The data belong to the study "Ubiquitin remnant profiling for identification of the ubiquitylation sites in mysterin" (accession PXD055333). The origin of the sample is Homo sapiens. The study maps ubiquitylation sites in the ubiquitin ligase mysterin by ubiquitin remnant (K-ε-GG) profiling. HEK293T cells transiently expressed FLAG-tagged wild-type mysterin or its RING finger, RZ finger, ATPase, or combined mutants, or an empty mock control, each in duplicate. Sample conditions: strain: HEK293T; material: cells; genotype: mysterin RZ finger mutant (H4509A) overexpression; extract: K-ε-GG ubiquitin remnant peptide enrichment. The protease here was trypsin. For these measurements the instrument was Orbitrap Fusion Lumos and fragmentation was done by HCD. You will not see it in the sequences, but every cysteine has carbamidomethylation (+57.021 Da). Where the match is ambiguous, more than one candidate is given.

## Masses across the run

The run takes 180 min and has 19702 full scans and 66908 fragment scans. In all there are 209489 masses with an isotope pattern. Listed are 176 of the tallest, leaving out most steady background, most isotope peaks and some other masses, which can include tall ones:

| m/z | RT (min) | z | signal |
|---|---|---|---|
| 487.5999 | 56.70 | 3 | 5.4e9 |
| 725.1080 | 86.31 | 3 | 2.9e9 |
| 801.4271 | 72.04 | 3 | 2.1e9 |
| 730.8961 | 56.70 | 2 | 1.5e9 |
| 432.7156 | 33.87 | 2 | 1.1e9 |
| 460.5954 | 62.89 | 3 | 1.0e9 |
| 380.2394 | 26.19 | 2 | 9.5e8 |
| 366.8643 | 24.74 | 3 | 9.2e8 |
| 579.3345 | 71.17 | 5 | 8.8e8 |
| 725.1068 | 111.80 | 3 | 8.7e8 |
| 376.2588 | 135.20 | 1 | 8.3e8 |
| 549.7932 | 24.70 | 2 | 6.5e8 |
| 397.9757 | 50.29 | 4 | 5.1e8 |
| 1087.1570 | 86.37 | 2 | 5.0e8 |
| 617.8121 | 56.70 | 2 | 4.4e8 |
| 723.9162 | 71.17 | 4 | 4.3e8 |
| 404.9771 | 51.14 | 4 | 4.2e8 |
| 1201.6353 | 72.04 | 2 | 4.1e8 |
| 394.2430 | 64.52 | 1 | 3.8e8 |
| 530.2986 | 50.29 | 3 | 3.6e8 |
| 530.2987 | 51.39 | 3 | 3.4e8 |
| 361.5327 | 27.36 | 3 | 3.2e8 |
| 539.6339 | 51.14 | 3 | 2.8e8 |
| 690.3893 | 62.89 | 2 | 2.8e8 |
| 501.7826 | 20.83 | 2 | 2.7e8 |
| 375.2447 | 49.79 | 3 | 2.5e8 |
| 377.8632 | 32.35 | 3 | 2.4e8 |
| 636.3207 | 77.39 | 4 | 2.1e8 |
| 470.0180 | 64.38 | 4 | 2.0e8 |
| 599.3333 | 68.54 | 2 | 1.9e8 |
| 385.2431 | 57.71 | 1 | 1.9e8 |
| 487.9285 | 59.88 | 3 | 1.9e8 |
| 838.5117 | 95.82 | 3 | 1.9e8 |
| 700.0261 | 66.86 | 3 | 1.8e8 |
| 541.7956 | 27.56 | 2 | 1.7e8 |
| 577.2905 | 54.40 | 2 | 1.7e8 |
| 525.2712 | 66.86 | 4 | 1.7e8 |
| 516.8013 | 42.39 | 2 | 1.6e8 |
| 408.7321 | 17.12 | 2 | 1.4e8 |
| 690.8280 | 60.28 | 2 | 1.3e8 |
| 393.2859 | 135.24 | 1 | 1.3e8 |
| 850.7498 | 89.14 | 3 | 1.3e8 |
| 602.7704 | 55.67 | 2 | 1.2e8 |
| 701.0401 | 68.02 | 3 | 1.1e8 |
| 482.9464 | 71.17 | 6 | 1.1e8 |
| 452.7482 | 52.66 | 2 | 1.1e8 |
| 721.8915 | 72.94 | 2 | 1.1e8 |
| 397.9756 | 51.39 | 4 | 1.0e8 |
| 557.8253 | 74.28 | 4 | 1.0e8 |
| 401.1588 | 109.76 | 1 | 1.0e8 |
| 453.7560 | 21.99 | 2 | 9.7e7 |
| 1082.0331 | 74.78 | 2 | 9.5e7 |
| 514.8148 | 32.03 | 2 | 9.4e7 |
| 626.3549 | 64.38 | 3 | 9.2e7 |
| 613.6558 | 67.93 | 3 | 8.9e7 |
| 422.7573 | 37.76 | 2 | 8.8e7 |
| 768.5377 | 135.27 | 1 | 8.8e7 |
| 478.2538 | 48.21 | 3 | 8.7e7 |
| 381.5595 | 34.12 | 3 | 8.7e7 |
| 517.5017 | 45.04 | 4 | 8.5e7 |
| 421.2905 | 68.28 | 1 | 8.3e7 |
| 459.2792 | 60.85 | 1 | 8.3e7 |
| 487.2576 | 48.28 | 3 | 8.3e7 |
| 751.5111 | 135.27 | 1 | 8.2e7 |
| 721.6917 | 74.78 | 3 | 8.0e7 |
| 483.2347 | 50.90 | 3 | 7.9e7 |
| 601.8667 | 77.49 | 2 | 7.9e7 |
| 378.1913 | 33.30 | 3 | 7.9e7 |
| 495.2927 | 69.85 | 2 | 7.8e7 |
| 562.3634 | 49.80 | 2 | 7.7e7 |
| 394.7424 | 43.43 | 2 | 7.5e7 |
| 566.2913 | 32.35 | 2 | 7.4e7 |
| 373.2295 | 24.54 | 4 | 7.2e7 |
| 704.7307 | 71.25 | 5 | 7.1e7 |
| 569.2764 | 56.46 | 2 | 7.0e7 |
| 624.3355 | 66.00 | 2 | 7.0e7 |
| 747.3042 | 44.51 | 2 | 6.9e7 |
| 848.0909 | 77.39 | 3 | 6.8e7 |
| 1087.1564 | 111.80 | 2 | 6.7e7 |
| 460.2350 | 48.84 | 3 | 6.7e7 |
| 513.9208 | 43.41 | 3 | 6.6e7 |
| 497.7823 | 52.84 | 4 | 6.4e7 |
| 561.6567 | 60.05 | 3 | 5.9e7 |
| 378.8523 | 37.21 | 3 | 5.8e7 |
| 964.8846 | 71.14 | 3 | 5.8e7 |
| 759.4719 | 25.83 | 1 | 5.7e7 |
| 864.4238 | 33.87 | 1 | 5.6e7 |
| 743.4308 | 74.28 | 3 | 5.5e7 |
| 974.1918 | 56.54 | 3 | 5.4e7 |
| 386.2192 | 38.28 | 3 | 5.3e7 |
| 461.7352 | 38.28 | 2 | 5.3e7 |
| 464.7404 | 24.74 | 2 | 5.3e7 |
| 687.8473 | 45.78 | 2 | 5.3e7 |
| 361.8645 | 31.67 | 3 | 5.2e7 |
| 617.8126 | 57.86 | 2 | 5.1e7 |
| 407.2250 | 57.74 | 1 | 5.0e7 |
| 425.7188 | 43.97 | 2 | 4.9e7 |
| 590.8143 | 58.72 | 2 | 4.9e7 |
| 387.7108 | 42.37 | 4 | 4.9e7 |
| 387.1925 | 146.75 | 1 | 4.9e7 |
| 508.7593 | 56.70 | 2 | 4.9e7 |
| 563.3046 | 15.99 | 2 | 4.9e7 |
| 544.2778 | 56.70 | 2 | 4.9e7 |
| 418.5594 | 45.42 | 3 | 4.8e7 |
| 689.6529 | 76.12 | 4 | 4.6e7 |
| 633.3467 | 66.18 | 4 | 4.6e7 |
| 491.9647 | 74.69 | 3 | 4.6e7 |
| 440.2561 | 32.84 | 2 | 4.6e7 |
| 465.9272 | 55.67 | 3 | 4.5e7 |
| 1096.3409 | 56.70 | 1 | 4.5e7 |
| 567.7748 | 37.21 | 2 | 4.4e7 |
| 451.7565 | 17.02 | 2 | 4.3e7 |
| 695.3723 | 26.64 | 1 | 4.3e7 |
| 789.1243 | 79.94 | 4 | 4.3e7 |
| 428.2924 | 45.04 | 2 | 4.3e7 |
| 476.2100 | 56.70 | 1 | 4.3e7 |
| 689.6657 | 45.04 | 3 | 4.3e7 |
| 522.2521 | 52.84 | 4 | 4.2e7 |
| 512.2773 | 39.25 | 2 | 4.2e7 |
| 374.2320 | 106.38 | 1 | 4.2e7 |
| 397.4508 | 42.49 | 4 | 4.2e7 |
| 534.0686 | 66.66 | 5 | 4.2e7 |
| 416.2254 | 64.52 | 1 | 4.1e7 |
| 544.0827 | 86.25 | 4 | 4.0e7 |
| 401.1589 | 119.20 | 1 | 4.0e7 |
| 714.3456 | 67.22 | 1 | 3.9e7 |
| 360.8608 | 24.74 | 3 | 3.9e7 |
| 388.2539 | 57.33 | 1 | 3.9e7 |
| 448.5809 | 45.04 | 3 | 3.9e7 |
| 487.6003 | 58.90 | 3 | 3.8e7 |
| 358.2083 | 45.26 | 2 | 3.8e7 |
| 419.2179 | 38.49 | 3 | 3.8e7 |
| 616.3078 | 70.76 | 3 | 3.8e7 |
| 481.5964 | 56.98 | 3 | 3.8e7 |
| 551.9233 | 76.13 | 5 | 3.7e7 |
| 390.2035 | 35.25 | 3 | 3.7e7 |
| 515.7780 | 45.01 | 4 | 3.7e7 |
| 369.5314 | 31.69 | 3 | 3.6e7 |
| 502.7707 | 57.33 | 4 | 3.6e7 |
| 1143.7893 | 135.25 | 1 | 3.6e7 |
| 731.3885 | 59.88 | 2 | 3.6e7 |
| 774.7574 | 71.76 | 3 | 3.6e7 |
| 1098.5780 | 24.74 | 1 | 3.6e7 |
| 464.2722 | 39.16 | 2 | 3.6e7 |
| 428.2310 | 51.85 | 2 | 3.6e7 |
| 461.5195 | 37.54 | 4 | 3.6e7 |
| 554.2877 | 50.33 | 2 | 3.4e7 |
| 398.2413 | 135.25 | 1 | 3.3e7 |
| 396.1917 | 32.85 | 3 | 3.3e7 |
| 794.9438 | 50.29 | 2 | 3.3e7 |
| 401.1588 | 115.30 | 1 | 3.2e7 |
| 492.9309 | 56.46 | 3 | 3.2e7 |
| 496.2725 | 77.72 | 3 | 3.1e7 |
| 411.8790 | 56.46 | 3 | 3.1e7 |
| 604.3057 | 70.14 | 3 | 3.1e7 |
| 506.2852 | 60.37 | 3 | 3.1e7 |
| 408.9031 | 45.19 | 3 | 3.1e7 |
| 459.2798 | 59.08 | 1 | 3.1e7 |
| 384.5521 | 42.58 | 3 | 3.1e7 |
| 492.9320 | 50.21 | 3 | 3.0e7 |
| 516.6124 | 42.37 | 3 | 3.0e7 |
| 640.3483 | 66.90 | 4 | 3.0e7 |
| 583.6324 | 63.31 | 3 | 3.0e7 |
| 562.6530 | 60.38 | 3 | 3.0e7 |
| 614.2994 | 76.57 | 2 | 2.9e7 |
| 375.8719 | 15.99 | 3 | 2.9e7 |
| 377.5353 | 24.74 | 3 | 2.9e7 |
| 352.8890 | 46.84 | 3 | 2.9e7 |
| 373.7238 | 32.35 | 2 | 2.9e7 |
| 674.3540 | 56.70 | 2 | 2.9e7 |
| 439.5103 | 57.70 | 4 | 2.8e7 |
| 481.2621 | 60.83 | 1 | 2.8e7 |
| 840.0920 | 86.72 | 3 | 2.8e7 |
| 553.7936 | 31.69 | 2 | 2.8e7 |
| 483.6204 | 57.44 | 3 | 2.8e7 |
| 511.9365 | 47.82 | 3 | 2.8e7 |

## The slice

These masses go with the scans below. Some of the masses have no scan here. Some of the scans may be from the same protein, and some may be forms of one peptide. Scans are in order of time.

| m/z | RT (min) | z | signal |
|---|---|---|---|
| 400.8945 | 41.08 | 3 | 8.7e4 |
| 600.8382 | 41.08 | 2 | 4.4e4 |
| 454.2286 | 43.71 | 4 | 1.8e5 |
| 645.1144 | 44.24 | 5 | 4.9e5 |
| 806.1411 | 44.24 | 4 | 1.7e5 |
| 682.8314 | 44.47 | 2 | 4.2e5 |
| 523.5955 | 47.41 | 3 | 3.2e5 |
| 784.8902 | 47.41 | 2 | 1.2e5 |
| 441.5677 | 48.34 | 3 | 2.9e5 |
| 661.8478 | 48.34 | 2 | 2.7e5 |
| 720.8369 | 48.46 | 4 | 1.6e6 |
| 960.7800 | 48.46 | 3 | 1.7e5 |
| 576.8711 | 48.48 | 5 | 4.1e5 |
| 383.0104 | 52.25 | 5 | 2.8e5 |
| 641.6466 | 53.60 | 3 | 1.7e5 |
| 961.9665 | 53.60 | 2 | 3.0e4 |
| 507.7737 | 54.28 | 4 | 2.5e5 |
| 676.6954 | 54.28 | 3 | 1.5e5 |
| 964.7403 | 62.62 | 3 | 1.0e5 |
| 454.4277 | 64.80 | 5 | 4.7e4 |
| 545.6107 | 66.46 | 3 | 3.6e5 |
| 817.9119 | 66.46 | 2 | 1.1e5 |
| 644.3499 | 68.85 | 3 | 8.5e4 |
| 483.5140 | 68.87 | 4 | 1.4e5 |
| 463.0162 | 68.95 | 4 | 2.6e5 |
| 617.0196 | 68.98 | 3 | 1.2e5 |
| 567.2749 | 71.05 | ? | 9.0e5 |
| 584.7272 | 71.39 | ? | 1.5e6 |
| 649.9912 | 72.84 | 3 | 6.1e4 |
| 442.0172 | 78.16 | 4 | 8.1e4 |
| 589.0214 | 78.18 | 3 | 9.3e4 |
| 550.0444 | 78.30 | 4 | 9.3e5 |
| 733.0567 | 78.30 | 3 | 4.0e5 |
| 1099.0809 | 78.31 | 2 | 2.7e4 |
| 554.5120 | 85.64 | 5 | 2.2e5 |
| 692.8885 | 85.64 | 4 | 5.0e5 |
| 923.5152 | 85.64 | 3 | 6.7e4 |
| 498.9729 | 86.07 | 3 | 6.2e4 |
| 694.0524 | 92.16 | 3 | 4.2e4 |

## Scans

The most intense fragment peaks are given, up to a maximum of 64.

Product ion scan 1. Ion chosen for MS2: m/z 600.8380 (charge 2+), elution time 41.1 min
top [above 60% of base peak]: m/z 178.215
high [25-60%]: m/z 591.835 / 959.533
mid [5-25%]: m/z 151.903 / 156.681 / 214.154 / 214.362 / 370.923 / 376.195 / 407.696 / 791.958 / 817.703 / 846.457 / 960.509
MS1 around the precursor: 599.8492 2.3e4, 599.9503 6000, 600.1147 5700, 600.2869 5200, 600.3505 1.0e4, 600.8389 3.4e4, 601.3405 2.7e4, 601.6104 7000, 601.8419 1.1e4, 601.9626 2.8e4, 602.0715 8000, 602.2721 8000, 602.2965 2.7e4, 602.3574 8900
Proposed peptide: QILEK[+114.0429]VNSR [90%]
Assignments:
  376.195 y3
  846.457 y6
  959.533 y7
  214.154 a2
  591.835 precursor-H2O^2

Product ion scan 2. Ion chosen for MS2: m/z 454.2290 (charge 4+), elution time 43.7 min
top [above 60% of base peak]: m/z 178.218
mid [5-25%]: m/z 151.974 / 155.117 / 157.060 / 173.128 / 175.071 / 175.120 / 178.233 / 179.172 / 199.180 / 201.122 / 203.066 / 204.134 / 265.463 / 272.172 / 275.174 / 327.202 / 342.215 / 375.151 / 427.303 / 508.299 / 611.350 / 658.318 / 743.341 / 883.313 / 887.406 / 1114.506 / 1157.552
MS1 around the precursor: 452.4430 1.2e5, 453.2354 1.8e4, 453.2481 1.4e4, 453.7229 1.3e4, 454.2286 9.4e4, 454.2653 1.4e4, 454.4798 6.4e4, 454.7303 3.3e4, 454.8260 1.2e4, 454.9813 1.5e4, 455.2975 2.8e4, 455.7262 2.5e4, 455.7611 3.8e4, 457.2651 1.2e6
Proposed peptide: LLSDATVEK[+114.0429]DESHAGK [90%]
Assignments:
  204.134 y2
  275.174 y3
  743.341 y7
  1114.506 y9
  658.318 b11^2
  199.180 a2

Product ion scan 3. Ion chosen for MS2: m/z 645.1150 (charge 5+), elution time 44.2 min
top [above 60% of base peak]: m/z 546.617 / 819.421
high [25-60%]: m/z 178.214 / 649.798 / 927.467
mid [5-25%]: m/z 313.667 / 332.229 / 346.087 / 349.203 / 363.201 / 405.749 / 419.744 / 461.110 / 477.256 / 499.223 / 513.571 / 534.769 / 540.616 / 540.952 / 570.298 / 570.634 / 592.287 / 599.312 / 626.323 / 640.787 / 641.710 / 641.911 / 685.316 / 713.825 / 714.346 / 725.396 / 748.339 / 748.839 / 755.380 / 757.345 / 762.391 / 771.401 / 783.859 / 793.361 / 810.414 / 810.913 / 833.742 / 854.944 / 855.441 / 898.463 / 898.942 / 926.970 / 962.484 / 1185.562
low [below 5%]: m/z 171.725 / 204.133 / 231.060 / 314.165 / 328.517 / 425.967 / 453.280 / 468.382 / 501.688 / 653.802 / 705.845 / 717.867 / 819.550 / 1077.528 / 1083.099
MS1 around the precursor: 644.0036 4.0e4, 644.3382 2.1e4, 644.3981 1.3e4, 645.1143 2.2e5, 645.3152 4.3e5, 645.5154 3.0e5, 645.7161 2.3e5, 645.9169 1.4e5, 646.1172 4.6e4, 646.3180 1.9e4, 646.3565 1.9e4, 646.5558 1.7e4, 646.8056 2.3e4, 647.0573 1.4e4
Proposed peptide: RKPEDVLDDDDAGSAPLK[+114.0429]SSGQHQNDKGK [98%]
Assignments:
  204.133 y2
  332.229 y3
  1185.562 y11
  714.346 y12^2
  819.421 y14^2
  546.617 y14^3
  854.944 y15^2
  570.298 y15^3
  898.463 y16^2
  599.312 y16^3
  926.970 y17^2
  962.484 y18^2
  1077.528 y20^2
  626.323 b5
  313.667 b5^2
  725.396 b6
  363.201 b6^2
  419.744 b7^2
  477.256 b8^2
  534.769 b9^2
  592.287 b10^2
  649.798 b11^2
  685.316 b12^2
  713.825 b13^2
  757.345 b14^2
  705.845 y12-NH3^2
  762.391 y13-NH3^2
  810.414 y14-H2O^2
  810.913 y14-NH3^2
  640.787 b11-H2O^2
  748.339 b14-H2O^2
  748.839 b14-NH3^2
  783.859 b15-H2O^2
  641.710 precursor-NH3^5
  231.060 int(DD)
  346.087 int(DDD)
  453.280 int(PLK[+114.0429])
  570.634 y15^3 iso1
  641.911 precursor-NH3^5 iso1
  855.441 y15^2 iso1
  927.467 y17^2 iso1

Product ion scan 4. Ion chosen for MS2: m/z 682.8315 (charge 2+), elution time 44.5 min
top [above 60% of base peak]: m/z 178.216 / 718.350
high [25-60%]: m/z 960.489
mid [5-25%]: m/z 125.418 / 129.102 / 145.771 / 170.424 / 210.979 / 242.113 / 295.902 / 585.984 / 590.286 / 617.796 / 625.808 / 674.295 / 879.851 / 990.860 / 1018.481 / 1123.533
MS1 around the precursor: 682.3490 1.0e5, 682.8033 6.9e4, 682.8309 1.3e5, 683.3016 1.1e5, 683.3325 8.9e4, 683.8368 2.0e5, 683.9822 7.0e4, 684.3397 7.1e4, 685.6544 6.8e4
Proposed peptide: [+42.0106]-AQYK[+114.0429]GAASEAGR [90%]
Assignments:
  590.286 y6
  718.350 y8
  960.489 y9
  1123.533 y10
  242.113 b2
  617.796 y11-NH3^2

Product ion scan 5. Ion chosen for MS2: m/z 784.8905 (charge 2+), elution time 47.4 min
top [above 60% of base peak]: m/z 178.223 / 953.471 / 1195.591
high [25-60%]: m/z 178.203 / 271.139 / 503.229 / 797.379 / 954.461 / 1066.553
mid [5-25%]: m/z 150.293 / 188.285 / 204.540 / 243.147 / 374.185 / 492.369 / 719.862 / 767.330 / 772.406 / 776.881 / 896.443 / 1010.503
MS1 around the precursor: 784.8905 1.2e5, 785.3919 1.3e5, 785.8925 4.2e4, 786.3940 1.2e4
Proposed peptide: MK[+114.0429]ELGVSTNANYK [90%]
Assignments:
  797.379 y7
  896.443 y8
  953.471 y9
  1066.553 y10
  1195.591 y11
  374.185 b2
  503.229 b3
  772.406 b6

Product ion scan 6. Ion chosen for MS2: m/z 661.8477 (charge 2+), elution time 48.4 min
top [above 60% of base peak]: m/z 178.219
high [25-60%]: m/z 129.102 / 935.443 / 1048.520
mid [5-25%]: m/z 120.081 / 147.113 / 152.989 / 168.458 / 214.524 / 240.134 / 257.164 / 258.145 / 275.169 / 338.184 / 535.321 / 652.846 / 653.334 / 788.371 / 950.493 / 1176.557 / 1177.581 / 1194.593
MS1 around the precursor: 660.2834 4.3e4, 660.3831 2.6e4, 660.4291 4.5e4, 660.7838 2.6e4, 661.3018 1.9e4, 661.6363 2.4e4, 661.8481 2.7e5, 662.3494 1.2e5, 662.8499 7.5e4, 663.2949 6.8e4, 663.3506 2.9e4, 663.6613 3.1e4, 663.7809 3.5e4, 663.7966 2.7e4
Proposed peptide: KGNTMQQFLQK [99%]
Assignments:
  147.113 y1
  275.169 y2
  535.321 y4
  1194.593 y10
  788.371 b7
  935.443 b8
  1048.520 b9
  129.102 y1-H2O
  258.145 y2-NH3
  1177.581 y10-NH3
  652.846 precursor-H2O^2
  653.334 precursor-NH3^2
  120.081 imm F

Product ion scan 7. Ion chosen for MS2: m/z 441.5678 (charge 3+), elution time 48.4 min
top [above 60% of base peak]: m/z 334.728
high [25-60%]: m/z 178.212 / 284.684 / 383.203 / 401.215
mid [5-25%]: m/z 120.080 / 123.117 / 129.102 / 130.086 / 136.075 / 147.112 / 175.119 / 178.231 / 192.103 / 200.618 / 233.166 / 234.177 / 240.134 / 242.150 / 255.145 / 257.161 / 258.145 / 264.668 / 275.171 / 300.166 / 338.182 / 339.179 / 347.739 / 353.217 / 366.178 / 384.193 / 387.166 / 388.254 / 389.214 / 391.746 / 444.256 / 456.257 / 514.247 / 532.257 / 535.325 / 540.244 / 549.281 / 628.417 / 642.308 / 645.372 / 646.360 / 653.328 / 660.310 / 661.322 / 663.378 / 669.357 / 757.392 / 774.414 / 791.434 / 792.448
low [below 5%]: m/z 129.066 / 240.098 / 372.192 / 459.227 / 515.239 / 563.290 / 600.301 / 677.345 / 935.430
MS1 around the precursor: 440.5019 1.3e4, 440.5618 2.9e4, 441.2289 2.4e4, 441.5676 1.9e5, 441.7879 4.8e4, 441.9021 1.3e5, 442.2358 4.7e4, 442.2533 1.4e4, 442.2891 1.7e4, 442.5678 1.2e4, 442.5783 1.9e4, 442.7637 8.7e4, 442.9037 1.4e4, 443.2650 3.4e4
The same neutral mass as scan 6, at another charge and at about the same time. Recurring here: that scan's b8, y1, y2 and y4.
Proposed peptide: KGNTMQQFLQK [99%]
Assignments:
  147.112 y1
  275.171 y2
  388.254 y3
  535.325 y4
  663.378 y5
  791.434 y6
  300.166 b3
  401.215 b4
  532.257 b5
  660.310 b6
  935.430 b8
  129.102 y1-H2O
  130.086 y1-NH3
  257.161 y2-H2O
  258.145 y2-NH3
  646.360 y5-NH3
  774.414 y6-NH3
  383.203 b4-H2O
  384.193 b4-NH3
  192.103 b4-H2O^2
  514.247 b5-H2O
  642.308 b6-H2O
  459.227 b8-H2O^2
  120.080 imm F

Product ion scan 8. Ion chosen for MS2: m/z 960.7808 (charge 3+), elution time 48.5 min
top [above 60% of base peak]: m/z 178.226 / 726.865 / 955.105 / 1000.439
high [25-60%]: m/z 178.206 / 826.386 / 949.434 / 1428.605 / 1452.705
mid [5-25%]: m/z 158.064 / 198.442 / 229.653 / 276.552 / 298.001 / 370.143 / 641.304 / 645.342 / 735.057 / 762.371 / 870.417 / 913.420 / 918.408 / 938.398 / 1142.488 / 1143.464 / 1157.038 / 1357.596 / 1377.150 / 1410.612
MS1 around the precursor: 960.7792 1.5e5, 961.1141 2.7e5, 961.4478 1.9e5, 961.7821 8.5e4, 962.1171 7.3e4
Proposed peptide: KPEDVLDDDDAGSAPLK[+114.0429]SSGQHQNDK [90%]
Assignments:
  641.304 y5
  826.386 y7
  913.420 y8
  1000.439 y9
  1452.705 y12
  726.865 y12^2
  762.371 y13^2
  1142.488 b10
  1357.596 b13
  1428.605 b14
  1410.612 b14-H2O
  955.105 precursor-NH3^3

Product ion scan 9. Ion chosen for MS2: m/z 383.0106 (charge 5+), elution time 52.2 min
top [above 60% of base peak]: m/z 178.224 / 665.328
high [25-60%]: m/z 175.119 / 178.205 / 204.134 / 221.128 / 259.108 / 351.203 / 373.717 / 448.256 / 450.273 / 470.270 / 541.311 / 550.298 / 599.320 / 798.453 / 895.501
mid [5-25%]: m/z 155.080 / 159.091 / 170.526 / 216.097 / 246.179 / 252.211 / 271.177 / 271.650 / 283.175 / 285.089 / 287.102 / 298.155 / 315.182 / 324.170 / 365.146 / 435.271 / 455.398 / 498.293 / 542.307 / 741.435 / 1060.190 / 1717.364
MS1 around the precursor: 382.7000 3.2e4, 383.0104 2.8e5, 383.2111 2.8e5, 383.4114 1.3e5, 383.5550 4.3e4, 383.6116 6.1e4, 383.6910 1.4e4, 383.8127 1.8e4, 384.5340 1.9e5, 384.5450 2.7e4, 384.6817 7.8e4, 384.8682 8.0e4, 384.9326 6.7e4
Proposed peptide: NTFPKWK[+114.0429]PGSLASHVK [50%] or NTFPK[+114.0429]WKPGSLASHVK [40%]
Assignments for the leading candidate:
  246.179 y2
  470.270 y4
  541.311 y5
  741.435 y7
  798.453 y8
  895.501 y9
  448.256 y9^2
  216.097 b2
  324.170 int(SHV)
  159.091 imm W

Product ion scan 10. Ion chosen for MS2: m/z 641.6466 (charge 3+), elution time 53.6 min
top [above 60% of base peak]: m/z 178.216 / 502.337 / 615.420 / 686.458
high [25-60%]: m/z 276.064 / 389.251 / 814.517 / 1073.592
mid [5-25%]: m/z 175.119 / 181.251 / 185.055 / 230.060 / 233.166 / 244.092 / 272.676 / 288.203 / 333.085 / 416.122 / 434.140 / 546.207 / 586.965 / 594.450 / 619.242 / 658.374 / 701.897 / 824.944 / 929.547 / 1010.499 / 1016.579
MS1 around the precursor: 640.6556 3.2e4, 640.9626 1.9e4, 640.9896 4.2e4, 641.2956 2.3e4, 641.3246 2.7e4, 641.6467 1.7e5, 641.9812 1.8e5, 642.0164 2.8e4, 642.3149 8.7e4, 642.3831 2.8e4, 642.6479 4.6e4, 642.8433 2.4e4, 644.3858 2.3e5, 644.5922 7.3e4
Proposed peptide: CN[+0.9840]GTSSK[+114.0429]GSDQAIITLR [90%]
Assignments:
  175.119 y1
  288.203 y2
  389.251 y3
  502.337 y4
  615.420 y5
  686.458 y6
  814.517 y7
  929.547 y8
  1016.579 y9
  1073.592 y10
  658.374 y11^2
  701.897 y12^2
  276.064 b2
  333.085 b3
  434.140 b4
  619.242 b11^2
  416.122 b4-H2O
  546.207 b10-H2O^2
  244.092 int(DQ)

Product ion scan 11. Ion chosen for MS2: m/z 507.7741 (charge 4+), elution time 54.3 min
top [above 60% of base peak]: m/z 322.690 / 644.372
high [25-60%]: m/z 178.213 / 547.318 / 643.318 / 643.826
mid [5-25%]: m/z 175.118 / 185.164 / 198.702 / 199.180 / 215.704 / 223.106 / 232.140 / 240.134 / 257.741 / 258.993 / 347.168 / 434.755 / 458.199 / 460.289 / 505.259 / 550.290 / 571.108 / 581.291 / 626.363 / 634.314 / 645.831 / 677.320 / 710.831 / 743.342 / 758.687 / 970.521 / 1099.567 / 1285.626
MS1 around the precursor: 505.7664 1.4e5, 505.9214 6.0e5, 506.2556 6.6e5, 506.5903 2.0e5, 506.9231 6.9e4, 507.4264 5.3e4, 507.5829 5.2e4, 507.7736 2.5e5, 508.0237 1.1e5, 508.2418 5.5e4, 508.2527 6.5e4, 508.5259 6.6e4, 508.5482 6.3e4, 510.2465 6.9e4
Proposed peptide: K[+114.0429]IRLESEEEGVPSTAIR [90%]
Assignments:
  175.118 y1
  460.289 y4
  547.318 y5
  644.372 y6
  322.690 y6^2
  970.521 b7
  1099.567 b8
  550.290 b8^2
  1285.626 b10
  643.318 b10^2
  626.363 y6-H2O
  634.314 b10-H2O^2
  643.826 b10^2 iso1

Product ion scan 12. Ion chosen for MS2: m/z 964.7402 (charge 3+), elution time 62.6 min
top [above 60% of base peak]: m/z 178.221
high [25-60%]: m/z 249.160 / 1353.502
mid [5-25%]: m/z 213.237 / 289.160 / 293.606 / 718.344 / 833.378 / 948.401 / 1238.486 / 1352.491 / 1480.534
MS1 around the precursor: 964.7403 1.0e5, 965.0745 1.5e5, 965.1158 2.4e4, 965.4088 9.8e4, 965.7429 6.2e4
Proposed peptide: IYCEDK[+114.0429]QTFLQDCEDDGETAAGGR [90%]
Assignments:
  289.160 y3
  718.344 y8
  833.378 y9
  948.401 y10
  1352.491 y13
  1480.534 y14
  249.160 a2
  1353.502 y13 iso1

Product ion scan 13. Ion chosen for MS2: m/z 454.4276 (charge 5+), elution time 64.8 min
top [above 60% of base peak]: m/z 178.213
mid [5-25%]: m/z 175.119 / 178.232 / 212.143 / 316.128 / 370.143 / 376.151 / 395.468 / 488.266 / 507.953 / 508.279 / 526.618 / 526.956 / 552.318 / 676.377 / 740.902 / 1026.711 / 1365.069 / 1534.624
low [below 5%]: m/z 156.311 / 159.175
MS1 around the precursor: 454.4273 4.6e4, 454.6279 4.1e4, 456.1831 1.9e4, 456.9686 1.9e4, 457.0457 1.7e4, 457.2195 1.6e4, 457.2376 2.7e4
Proposed peptide: WEPYDPEK[+114.0429]KWDKYTIR [35%] or WEPYDPEKK[+114.0429]WDKYTIR [30%] or WEPYDPEKKWDK[+114.0429]YTIR [20%]
Assignments for the leading candidate:
  175.119 y1
  552.318 y4
  676.377 y9^2
  740.902 y10^2
  526.618 y11^3
  316.128 b2
  376.151 int(PYD)
  526.956 y11^3 iso1

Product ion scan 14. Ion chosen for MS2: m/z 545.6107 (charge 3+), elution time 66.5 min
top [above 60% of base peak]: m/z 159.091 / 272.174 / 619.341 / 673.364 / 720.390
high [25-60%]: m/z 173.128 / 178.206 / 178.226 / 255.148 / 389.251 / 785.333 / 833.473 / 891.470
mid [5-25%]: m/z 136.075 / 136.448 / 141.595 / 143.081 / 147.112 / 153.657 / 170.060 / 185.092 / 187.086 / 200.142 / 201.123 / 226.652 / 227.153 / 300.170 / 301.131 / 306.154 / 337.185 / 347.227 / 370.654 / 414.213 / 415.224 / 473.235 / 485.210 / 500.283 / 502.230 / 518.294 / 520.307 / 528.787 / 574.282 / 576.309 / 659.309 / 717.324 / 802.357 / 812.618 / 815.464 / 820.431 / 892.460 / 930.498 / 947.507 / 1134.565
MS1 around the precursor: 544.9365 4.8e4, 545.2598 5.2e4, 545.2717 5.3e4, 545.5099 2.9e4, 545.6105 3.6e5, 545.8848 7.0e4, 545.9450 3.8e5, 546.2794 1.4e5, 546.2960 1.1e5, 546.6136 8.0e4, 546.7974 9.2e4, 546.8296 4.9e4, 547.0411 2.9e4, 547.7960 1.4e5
Proposed peptide: WISDWNLTTEK[+114.0429]K [95%]
Assignments:
  147.112 y1
  389.251 y2
  518.294 y3
  619.341 y4
  720.390 y5
  833.473 y6
  947.507 y7
  300.170 b2
  502.230 b4
  802.357 b6
  500.283 y3-H2O
  815.464 y6-H2O
  930.498 y7-NH3
  785.333 b6-NH3
  272.174 a2
  173.128 int(IS-CO)
  201.123 int(IS)
  301.131 int(WN)
  414.213 int(WNL)
  473.235 int(TEK[+114.0429])
  574.282 int(TTEK[+114.0429])
  159.091 imm W

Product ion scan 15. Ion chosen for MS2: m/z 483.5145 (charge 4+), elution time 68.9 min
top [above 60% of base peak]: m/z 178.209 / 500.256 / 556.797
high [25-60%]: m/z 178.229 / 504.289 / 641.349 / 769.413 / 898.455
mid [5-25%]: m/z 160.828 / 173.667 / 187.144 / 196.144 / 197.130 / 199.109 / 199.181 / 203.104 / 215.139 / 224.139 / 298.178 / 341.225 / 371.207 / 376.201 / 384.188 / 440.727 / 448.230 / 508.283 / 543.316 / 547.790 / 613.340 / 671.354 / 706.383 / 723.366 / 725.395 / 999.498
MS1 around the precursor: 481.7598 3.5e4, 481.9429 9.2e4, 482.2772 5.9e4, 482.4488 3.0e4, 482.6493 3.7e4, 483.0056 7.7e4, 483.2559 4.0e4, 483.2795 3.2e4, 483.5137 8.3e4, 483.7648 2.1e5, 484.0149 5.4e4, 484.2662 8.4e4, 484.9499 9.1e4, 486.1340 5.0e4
Proposed peptide: TTLLNYILTEQHSK[+114.0429]R [99%]
Assignments:
  504.289 y3
  641.349 y4
  769.413 y5
  898.455 y6
  999.498 y7
  500.256 y7^2
  556.797 y8^2
  613.340 y9^2
  203.104 b2
  543.316 b5
  706.383 b6
  376.201 y5-H2O^2
  440.727 y6-H2O^2
  547.790 y8-H2O^2
  298.178 b3-H2O
  187.144 int(TL-CO)
  197.130 int(TL-H2O)
  215.139 int(TL)

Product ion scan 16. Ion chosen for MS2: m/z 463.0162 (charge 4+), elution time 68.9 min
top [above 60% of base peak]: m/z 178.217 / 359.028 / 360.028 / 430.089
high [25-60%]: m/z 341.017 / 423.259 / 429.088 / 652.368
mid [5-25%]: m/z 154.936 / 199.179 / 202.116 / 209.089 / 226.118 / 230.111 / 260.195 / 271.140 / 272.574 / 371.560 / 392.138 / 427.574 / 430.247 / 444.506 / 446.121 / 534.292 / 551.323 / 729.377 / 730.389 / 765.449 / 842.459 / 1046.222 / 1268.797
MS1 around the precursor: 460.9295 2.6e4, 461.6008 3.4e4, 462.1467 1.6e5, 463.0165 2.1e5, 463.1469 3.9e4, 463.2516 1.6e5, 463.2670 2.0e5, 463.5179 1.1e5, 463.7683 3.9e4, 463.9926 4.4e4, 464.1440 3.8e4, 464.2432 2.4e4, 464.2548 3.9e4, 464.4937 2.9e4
Proposed peptide: DKDKELLK[+114.0429]LTQYLK [98%]
Assignments:
  260.195 y2
  423.259 y3
  551.323 y4
  652.368 y5
  765.449 y6
  729.377 b6
  842.459 b7
  534.292 y4-NH3
  226.118 b2-H2O

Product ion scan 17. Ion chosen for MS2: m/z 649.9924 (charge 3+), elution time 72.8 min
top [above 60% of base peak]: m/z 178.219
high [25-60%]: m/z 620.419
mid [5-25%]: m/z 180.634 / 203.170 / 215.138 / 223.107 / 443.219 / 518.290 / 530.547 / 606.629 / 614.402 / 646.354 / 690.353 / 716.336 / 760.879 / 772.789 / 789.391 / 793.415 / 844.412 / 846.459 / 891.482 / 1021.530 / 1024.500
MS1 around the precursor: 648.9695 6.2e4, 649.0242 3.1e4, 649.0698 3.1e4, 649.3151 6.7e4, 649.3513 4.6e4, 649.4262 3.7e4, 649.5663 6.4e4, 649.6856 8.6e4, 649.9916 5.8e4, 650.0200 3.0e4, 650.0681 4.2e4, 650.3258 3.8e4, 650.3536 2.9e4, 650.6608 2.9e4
Proposed peptide: LEQGPCK[+114.0429]DLFQELTR [90%]
Assignments:
  518.290 y4
  646.354 y5
  793.415 y6
  1021.530 y8
  760.879 y11^2
  789.391 y12^2
  844.412 y13-H2O^2
  215.138 a2

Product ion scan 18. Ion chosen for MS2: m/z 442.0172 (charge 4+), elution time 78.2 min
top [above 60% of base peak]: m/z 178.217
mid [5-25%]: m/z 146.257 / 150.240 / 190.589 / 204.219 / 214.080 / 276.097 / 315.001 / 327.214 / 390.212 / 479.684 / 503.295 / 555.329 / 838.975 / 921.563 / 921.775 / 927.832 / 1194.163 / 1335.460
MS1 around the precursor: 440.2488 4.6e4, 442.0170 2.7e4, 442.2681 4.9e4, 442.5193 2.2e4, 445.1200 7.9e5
Proposed peptide: RGLIDVK[+114.0429]PLGVIWGK [90%]
Assignments:
  390.212 y3
  503.295 y4
  327.214 b3
  555.329 b5

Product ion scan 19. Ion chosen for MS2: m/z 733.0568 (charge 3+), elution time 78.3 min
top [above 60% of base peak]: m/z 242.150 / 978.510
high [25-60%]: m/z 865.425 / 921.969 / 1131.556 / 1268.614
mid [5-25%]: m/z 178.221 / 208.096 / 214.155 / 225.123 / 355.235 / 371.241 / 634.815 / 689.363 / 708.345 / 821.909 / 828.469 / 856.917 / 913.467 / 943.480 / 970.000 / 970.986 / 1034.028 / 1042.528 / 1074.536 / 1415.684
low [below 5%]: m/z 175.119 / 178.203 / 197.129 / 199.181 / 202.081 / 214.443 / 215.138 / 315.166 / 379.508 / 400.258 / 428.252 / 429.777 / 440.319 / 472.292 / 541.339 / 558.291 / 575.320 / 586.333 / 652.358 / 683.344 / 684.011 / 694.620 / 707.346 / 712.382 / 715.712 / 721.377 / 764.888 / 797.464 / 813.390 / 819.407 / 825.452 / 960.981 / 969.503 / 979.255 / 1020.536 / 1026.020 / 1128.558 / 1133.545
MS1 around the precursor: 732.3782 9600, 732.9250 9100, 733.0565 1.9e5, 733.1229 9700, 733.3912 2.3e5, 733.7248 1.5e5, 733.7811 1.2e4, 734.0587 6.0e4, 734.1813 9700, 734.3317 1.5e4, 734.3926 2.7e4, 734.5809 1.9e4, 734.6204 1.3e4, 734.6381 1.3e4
Proposed peptide: LQLLSNLFHGMDK[+114.0429]NTPVR [99%]
Assignments:
  175.119 y1
  371.241 y3
  472.292 y4
  586.333 y5
  828.469 y6
  1074.536 y8
  1131.556 y9
  1268.614 y10
  634.815 y10^2
  1415.684 y11
  708.345 y11^2
  764.888 y12^2
  821.909 y13^2
  865.425 y14^2
  921.969 y15^2
  978.510 y16^2
  242.150 b2
  355.235 b3
  813.390 y13-NH3^2
  856.917 y14-NH3^2
  969.503 y16-H2O^2
  970.000 y16-NH3^2
  1034.028 y17-NH3^2
  225.123 b2-NH3
  214.155 a2
  197.129 int(PV)
  202.081 int(SN)
  315.166 int(LSN)
  428.252 int(LLSN)

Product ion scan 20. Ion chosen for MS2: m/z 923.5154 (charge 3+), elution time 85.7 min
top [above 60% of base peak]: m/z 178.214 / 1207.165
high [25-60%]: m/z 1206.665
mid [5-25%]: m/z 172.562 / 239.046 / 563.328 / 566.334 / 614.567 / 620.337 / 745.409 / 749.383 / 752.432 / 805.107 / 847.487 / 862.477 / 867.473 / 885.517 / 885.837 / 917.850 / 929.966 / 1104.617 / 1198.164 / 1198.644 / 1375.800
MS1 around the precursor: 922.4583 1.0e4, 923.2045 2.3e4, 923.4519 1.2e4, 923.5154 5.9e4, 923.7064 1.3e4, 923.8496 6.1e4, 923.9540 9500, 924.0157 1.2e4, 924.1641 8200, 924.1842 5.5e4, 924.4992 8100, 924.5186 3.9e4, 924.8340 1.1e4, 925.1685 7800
Proposed peptide: DLKPQNLLIDDKGTIK[+114.0429]LADFGLAR [85%] or anything else [15%]
Assignments:
  563.328 y5
  749.383 y7
  862.477 y8
  1104.617 y9
  752.432 y13^2
  1206.665 y21^2
  1198.164 y21-NH3^2
  917.850 precursor-NH3^3
  1207.165 y21^2 iso1

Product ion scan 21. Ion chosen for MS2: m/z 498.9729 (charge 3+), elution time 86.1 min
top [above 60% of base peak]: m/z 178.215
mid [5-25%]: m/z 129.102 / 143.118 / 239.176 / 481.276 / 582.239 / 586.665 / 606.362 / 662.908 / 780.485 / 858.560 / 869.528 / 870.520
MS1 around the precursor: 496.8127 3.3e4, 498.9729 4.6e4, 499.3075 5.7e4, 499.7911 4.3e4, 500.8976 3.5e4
Proposed peptide: GLIDVKPLGVIWGK [60%] or anything else [40%]
Assignments:
  869.528 y8
  606.362 y11^2
  662.908 y12^2
  129.102 y1-H2O
  143.118 a2

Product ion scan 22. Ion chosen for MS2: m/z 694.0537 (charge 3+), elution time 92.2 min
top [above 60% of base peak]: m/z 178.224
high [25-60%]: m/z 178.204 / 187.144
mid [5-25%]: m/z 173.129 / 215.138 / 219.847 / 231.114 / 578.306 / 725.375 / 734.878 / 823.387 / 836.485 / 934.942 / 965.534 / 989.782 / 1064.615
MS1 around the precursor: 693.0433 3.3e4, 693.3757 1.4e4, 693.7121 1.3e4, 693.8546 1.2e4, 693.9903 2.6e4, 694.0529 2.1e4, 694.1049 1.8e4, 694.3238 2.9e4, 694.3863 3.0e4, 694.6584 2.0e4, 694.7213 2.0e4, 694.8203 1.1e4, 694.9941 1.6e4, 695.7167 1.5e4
Proposed peptide: TLGAGAFGK[+114.0429]VVEATAYGLIK [90%]
Assignments:
  187.144 y3^2
  836.485 y8
  965.534 y9
  1064.615 y10
  215.138 b2

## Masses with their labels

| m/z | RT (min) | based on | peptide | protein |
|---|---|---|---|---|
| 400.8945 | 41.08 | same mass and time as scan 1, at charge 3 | QILEK[+114.0429]VNSR | GRK6 |
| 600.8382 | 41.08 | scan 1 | QILEK[+114.0429]VNSR | GRK6 |
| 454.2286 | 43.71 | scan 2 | LLSDATVEK[+114.0429]DESHAGK | FAM50A |
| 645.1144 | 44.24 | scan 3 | RKPEDVLDDDDAGSAPLK[+114.0429]SSGQHQNDKGK | BSG |
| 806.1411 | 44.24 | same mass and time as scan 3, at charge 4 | RKPEDVLDDDDAGSAPLK[+114.0429]SSGQHQNDKGK | BSG |
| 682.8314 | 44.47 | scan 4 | [+42.0106]-AQYK[+114.0429]GAASEAGR | FAM50A |
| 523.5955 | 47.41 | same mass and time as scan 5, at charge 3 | MK[+114.0429]ELGVSTNANYK | UBLCP1 |
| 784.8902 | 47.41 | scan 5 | MK[+114.0429]ELGVSTNANYK | UBLCP1 |
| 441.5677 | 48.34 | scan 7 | KGNTMQQFLQK | FAM50A |
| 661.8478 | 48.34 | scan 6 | KGNTMQQFLQK | FAM50A |
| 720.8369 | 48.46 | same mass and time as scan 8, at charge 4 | KPEDVLDDDDAGSAPLK[+114.0429]SSGQHQNDK | BSG |
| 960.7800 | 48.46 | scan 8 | KPEDVLDDDDAGSAPLK[+114.0429]SSGQHQNDK | BSG |
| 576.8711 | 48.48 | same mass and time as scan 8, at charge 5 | KPEDVLDDDDAGSAPLK[+114.0429]SSGQHQNDK | BSG |
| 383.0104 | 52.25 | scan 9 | NTFPKWK[+114.0429]PGSLASHVK (site uncertain) | CDK1 |
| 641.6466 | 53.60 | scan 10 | CN[+0.9840]GTSSK[+114.0429]GSDQAIITLR | BSG |
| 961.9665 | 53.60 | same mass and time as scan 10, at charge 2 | CN[+0.9840]GTSSK[+114.0429]GSDQAIITLR | BSG |
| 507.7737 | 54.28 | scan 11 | K[+114.0429]IRLESEEEGVPSTAIR | CDK1 |
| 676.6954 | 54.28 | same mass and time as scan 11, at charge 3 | K[+114.0429]IRLESEEEGVPSTAIR | CDK1 |
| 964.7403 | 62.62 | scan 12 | IYCEDK[+114.0429]QTFLQDCEDDGETAAGGR | IMPACT |
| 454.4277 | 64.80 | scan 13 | WEPYDPEK[+114.0429]KWDKYTIR (site uncertain) | FAM50A |
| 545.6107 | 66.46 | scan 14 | WISDWNLTTEK[+114.0429]K | EIF3M |
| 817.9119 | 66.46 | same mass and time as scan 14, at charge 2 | WISDWNLTTEK[+114.0429]K | EIF3M |
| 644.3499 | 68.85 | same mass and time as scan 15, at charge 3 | TTLLNYILTEQHSK[+114.0429]R | ZNG1A (or a close relative) |
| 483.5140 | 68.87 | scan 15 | TTLLNYILTEQHSK[+114.0429]R | ZNG1A (or a close relative) |
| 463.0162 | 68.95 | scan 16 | DKDKELLK[+114.0429]LTQYLK | UBLCP1 |
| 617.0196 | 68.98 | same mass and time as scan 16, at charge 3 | DKDKELLK[+114.0429]LTQYLK | UBLCP1 |
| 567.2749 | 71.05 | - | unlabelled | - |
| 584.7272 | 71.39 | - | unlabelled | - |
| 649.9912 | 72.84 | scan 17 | LEQGPCK[+114.0429]DLFQELTR | GRK6 |
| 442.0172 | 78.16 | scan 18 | RGLIDVK[+114.0429]PLGVIWGK | UBLCP1 |
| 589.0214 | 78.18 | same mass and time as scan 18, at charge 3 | RGLIDVK[+114.0429]PLGVIWGK | UBLCP1 |
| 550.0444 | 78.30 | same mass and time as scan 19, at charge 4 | LQLLSNLFHGMDK[+114.0429]NTPVR | EIF3M |
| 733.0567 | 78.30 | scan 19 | LQLLSNLFHGMDK[+114.0429]NTPVR | EIF3M |
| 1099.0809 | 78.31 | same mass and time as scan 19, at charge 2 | LQLLSNLFHGMDK[+114.0429]NTPVR | EIF3M |
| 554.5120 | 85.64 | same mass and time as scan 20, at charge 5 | DLKPQNLLIDDKGTIK[+114.0429]LADFGLAR | CDK1 |
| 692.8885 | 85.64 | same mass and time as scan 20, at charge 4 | DLKPQNLLIDDKGTIK[+114.0429]LADFGLAR | CDK1 |
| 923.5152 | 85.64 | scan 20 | DLKPQNLLIDDKGTIK[+114.0429]LADFGLAR | CDK1 |
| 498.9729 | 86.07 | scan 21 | GLIDVKPLGVIWGK (uncertain) | UBLCP1, if the peptide is right |
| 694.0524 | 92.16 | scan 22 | TLGAGAFGK[+114.0429]VVEATAYGLIK | KIT |

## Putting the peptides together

- Scans 1 and 17: 2 peptides of G protein-coupled receptor kinase 6 (GRK6, P43250). These scans cover residues 133-147 and 236-244 of its 576 residues.
- Scans 2, 4, 6, 7 and 13: 4 peptides of Protein FAM50A (FAM50A, Q14320). These scans cover residues 2-13, 219-229, 290-305 and 324-339 of its 339 residues.
- Scans 3, 8 and 10: 3 peptides of Basigin (BSG, P35613). These scans cover residues 301-317 and 349-377 of its 385 residues.
- Scans 5, 16 and 18: 3 peptides of Ubiquitin-like domain-containing CTD phosphatase 1 (UBLCP1, Q8WVY7). These scans cover residues 194-206, 224-238 and 279-292 of its 318 residues. Scan 21 may belong here too.
- Scans 9, 11 and 20: 3 peptides of Cyclin-dependent kinase 1 (CDK1, P06493). These scans cover residues 34-50, 128-151 and 239-254 of its 297 residues.
- Scans 14 and 19: 2 peptides of Eukaryotic translation initiation factor 3 subunit M (EIF3M, Q7L2H7). These scans cover residues 103-120 and 150-161 of its 374 residues.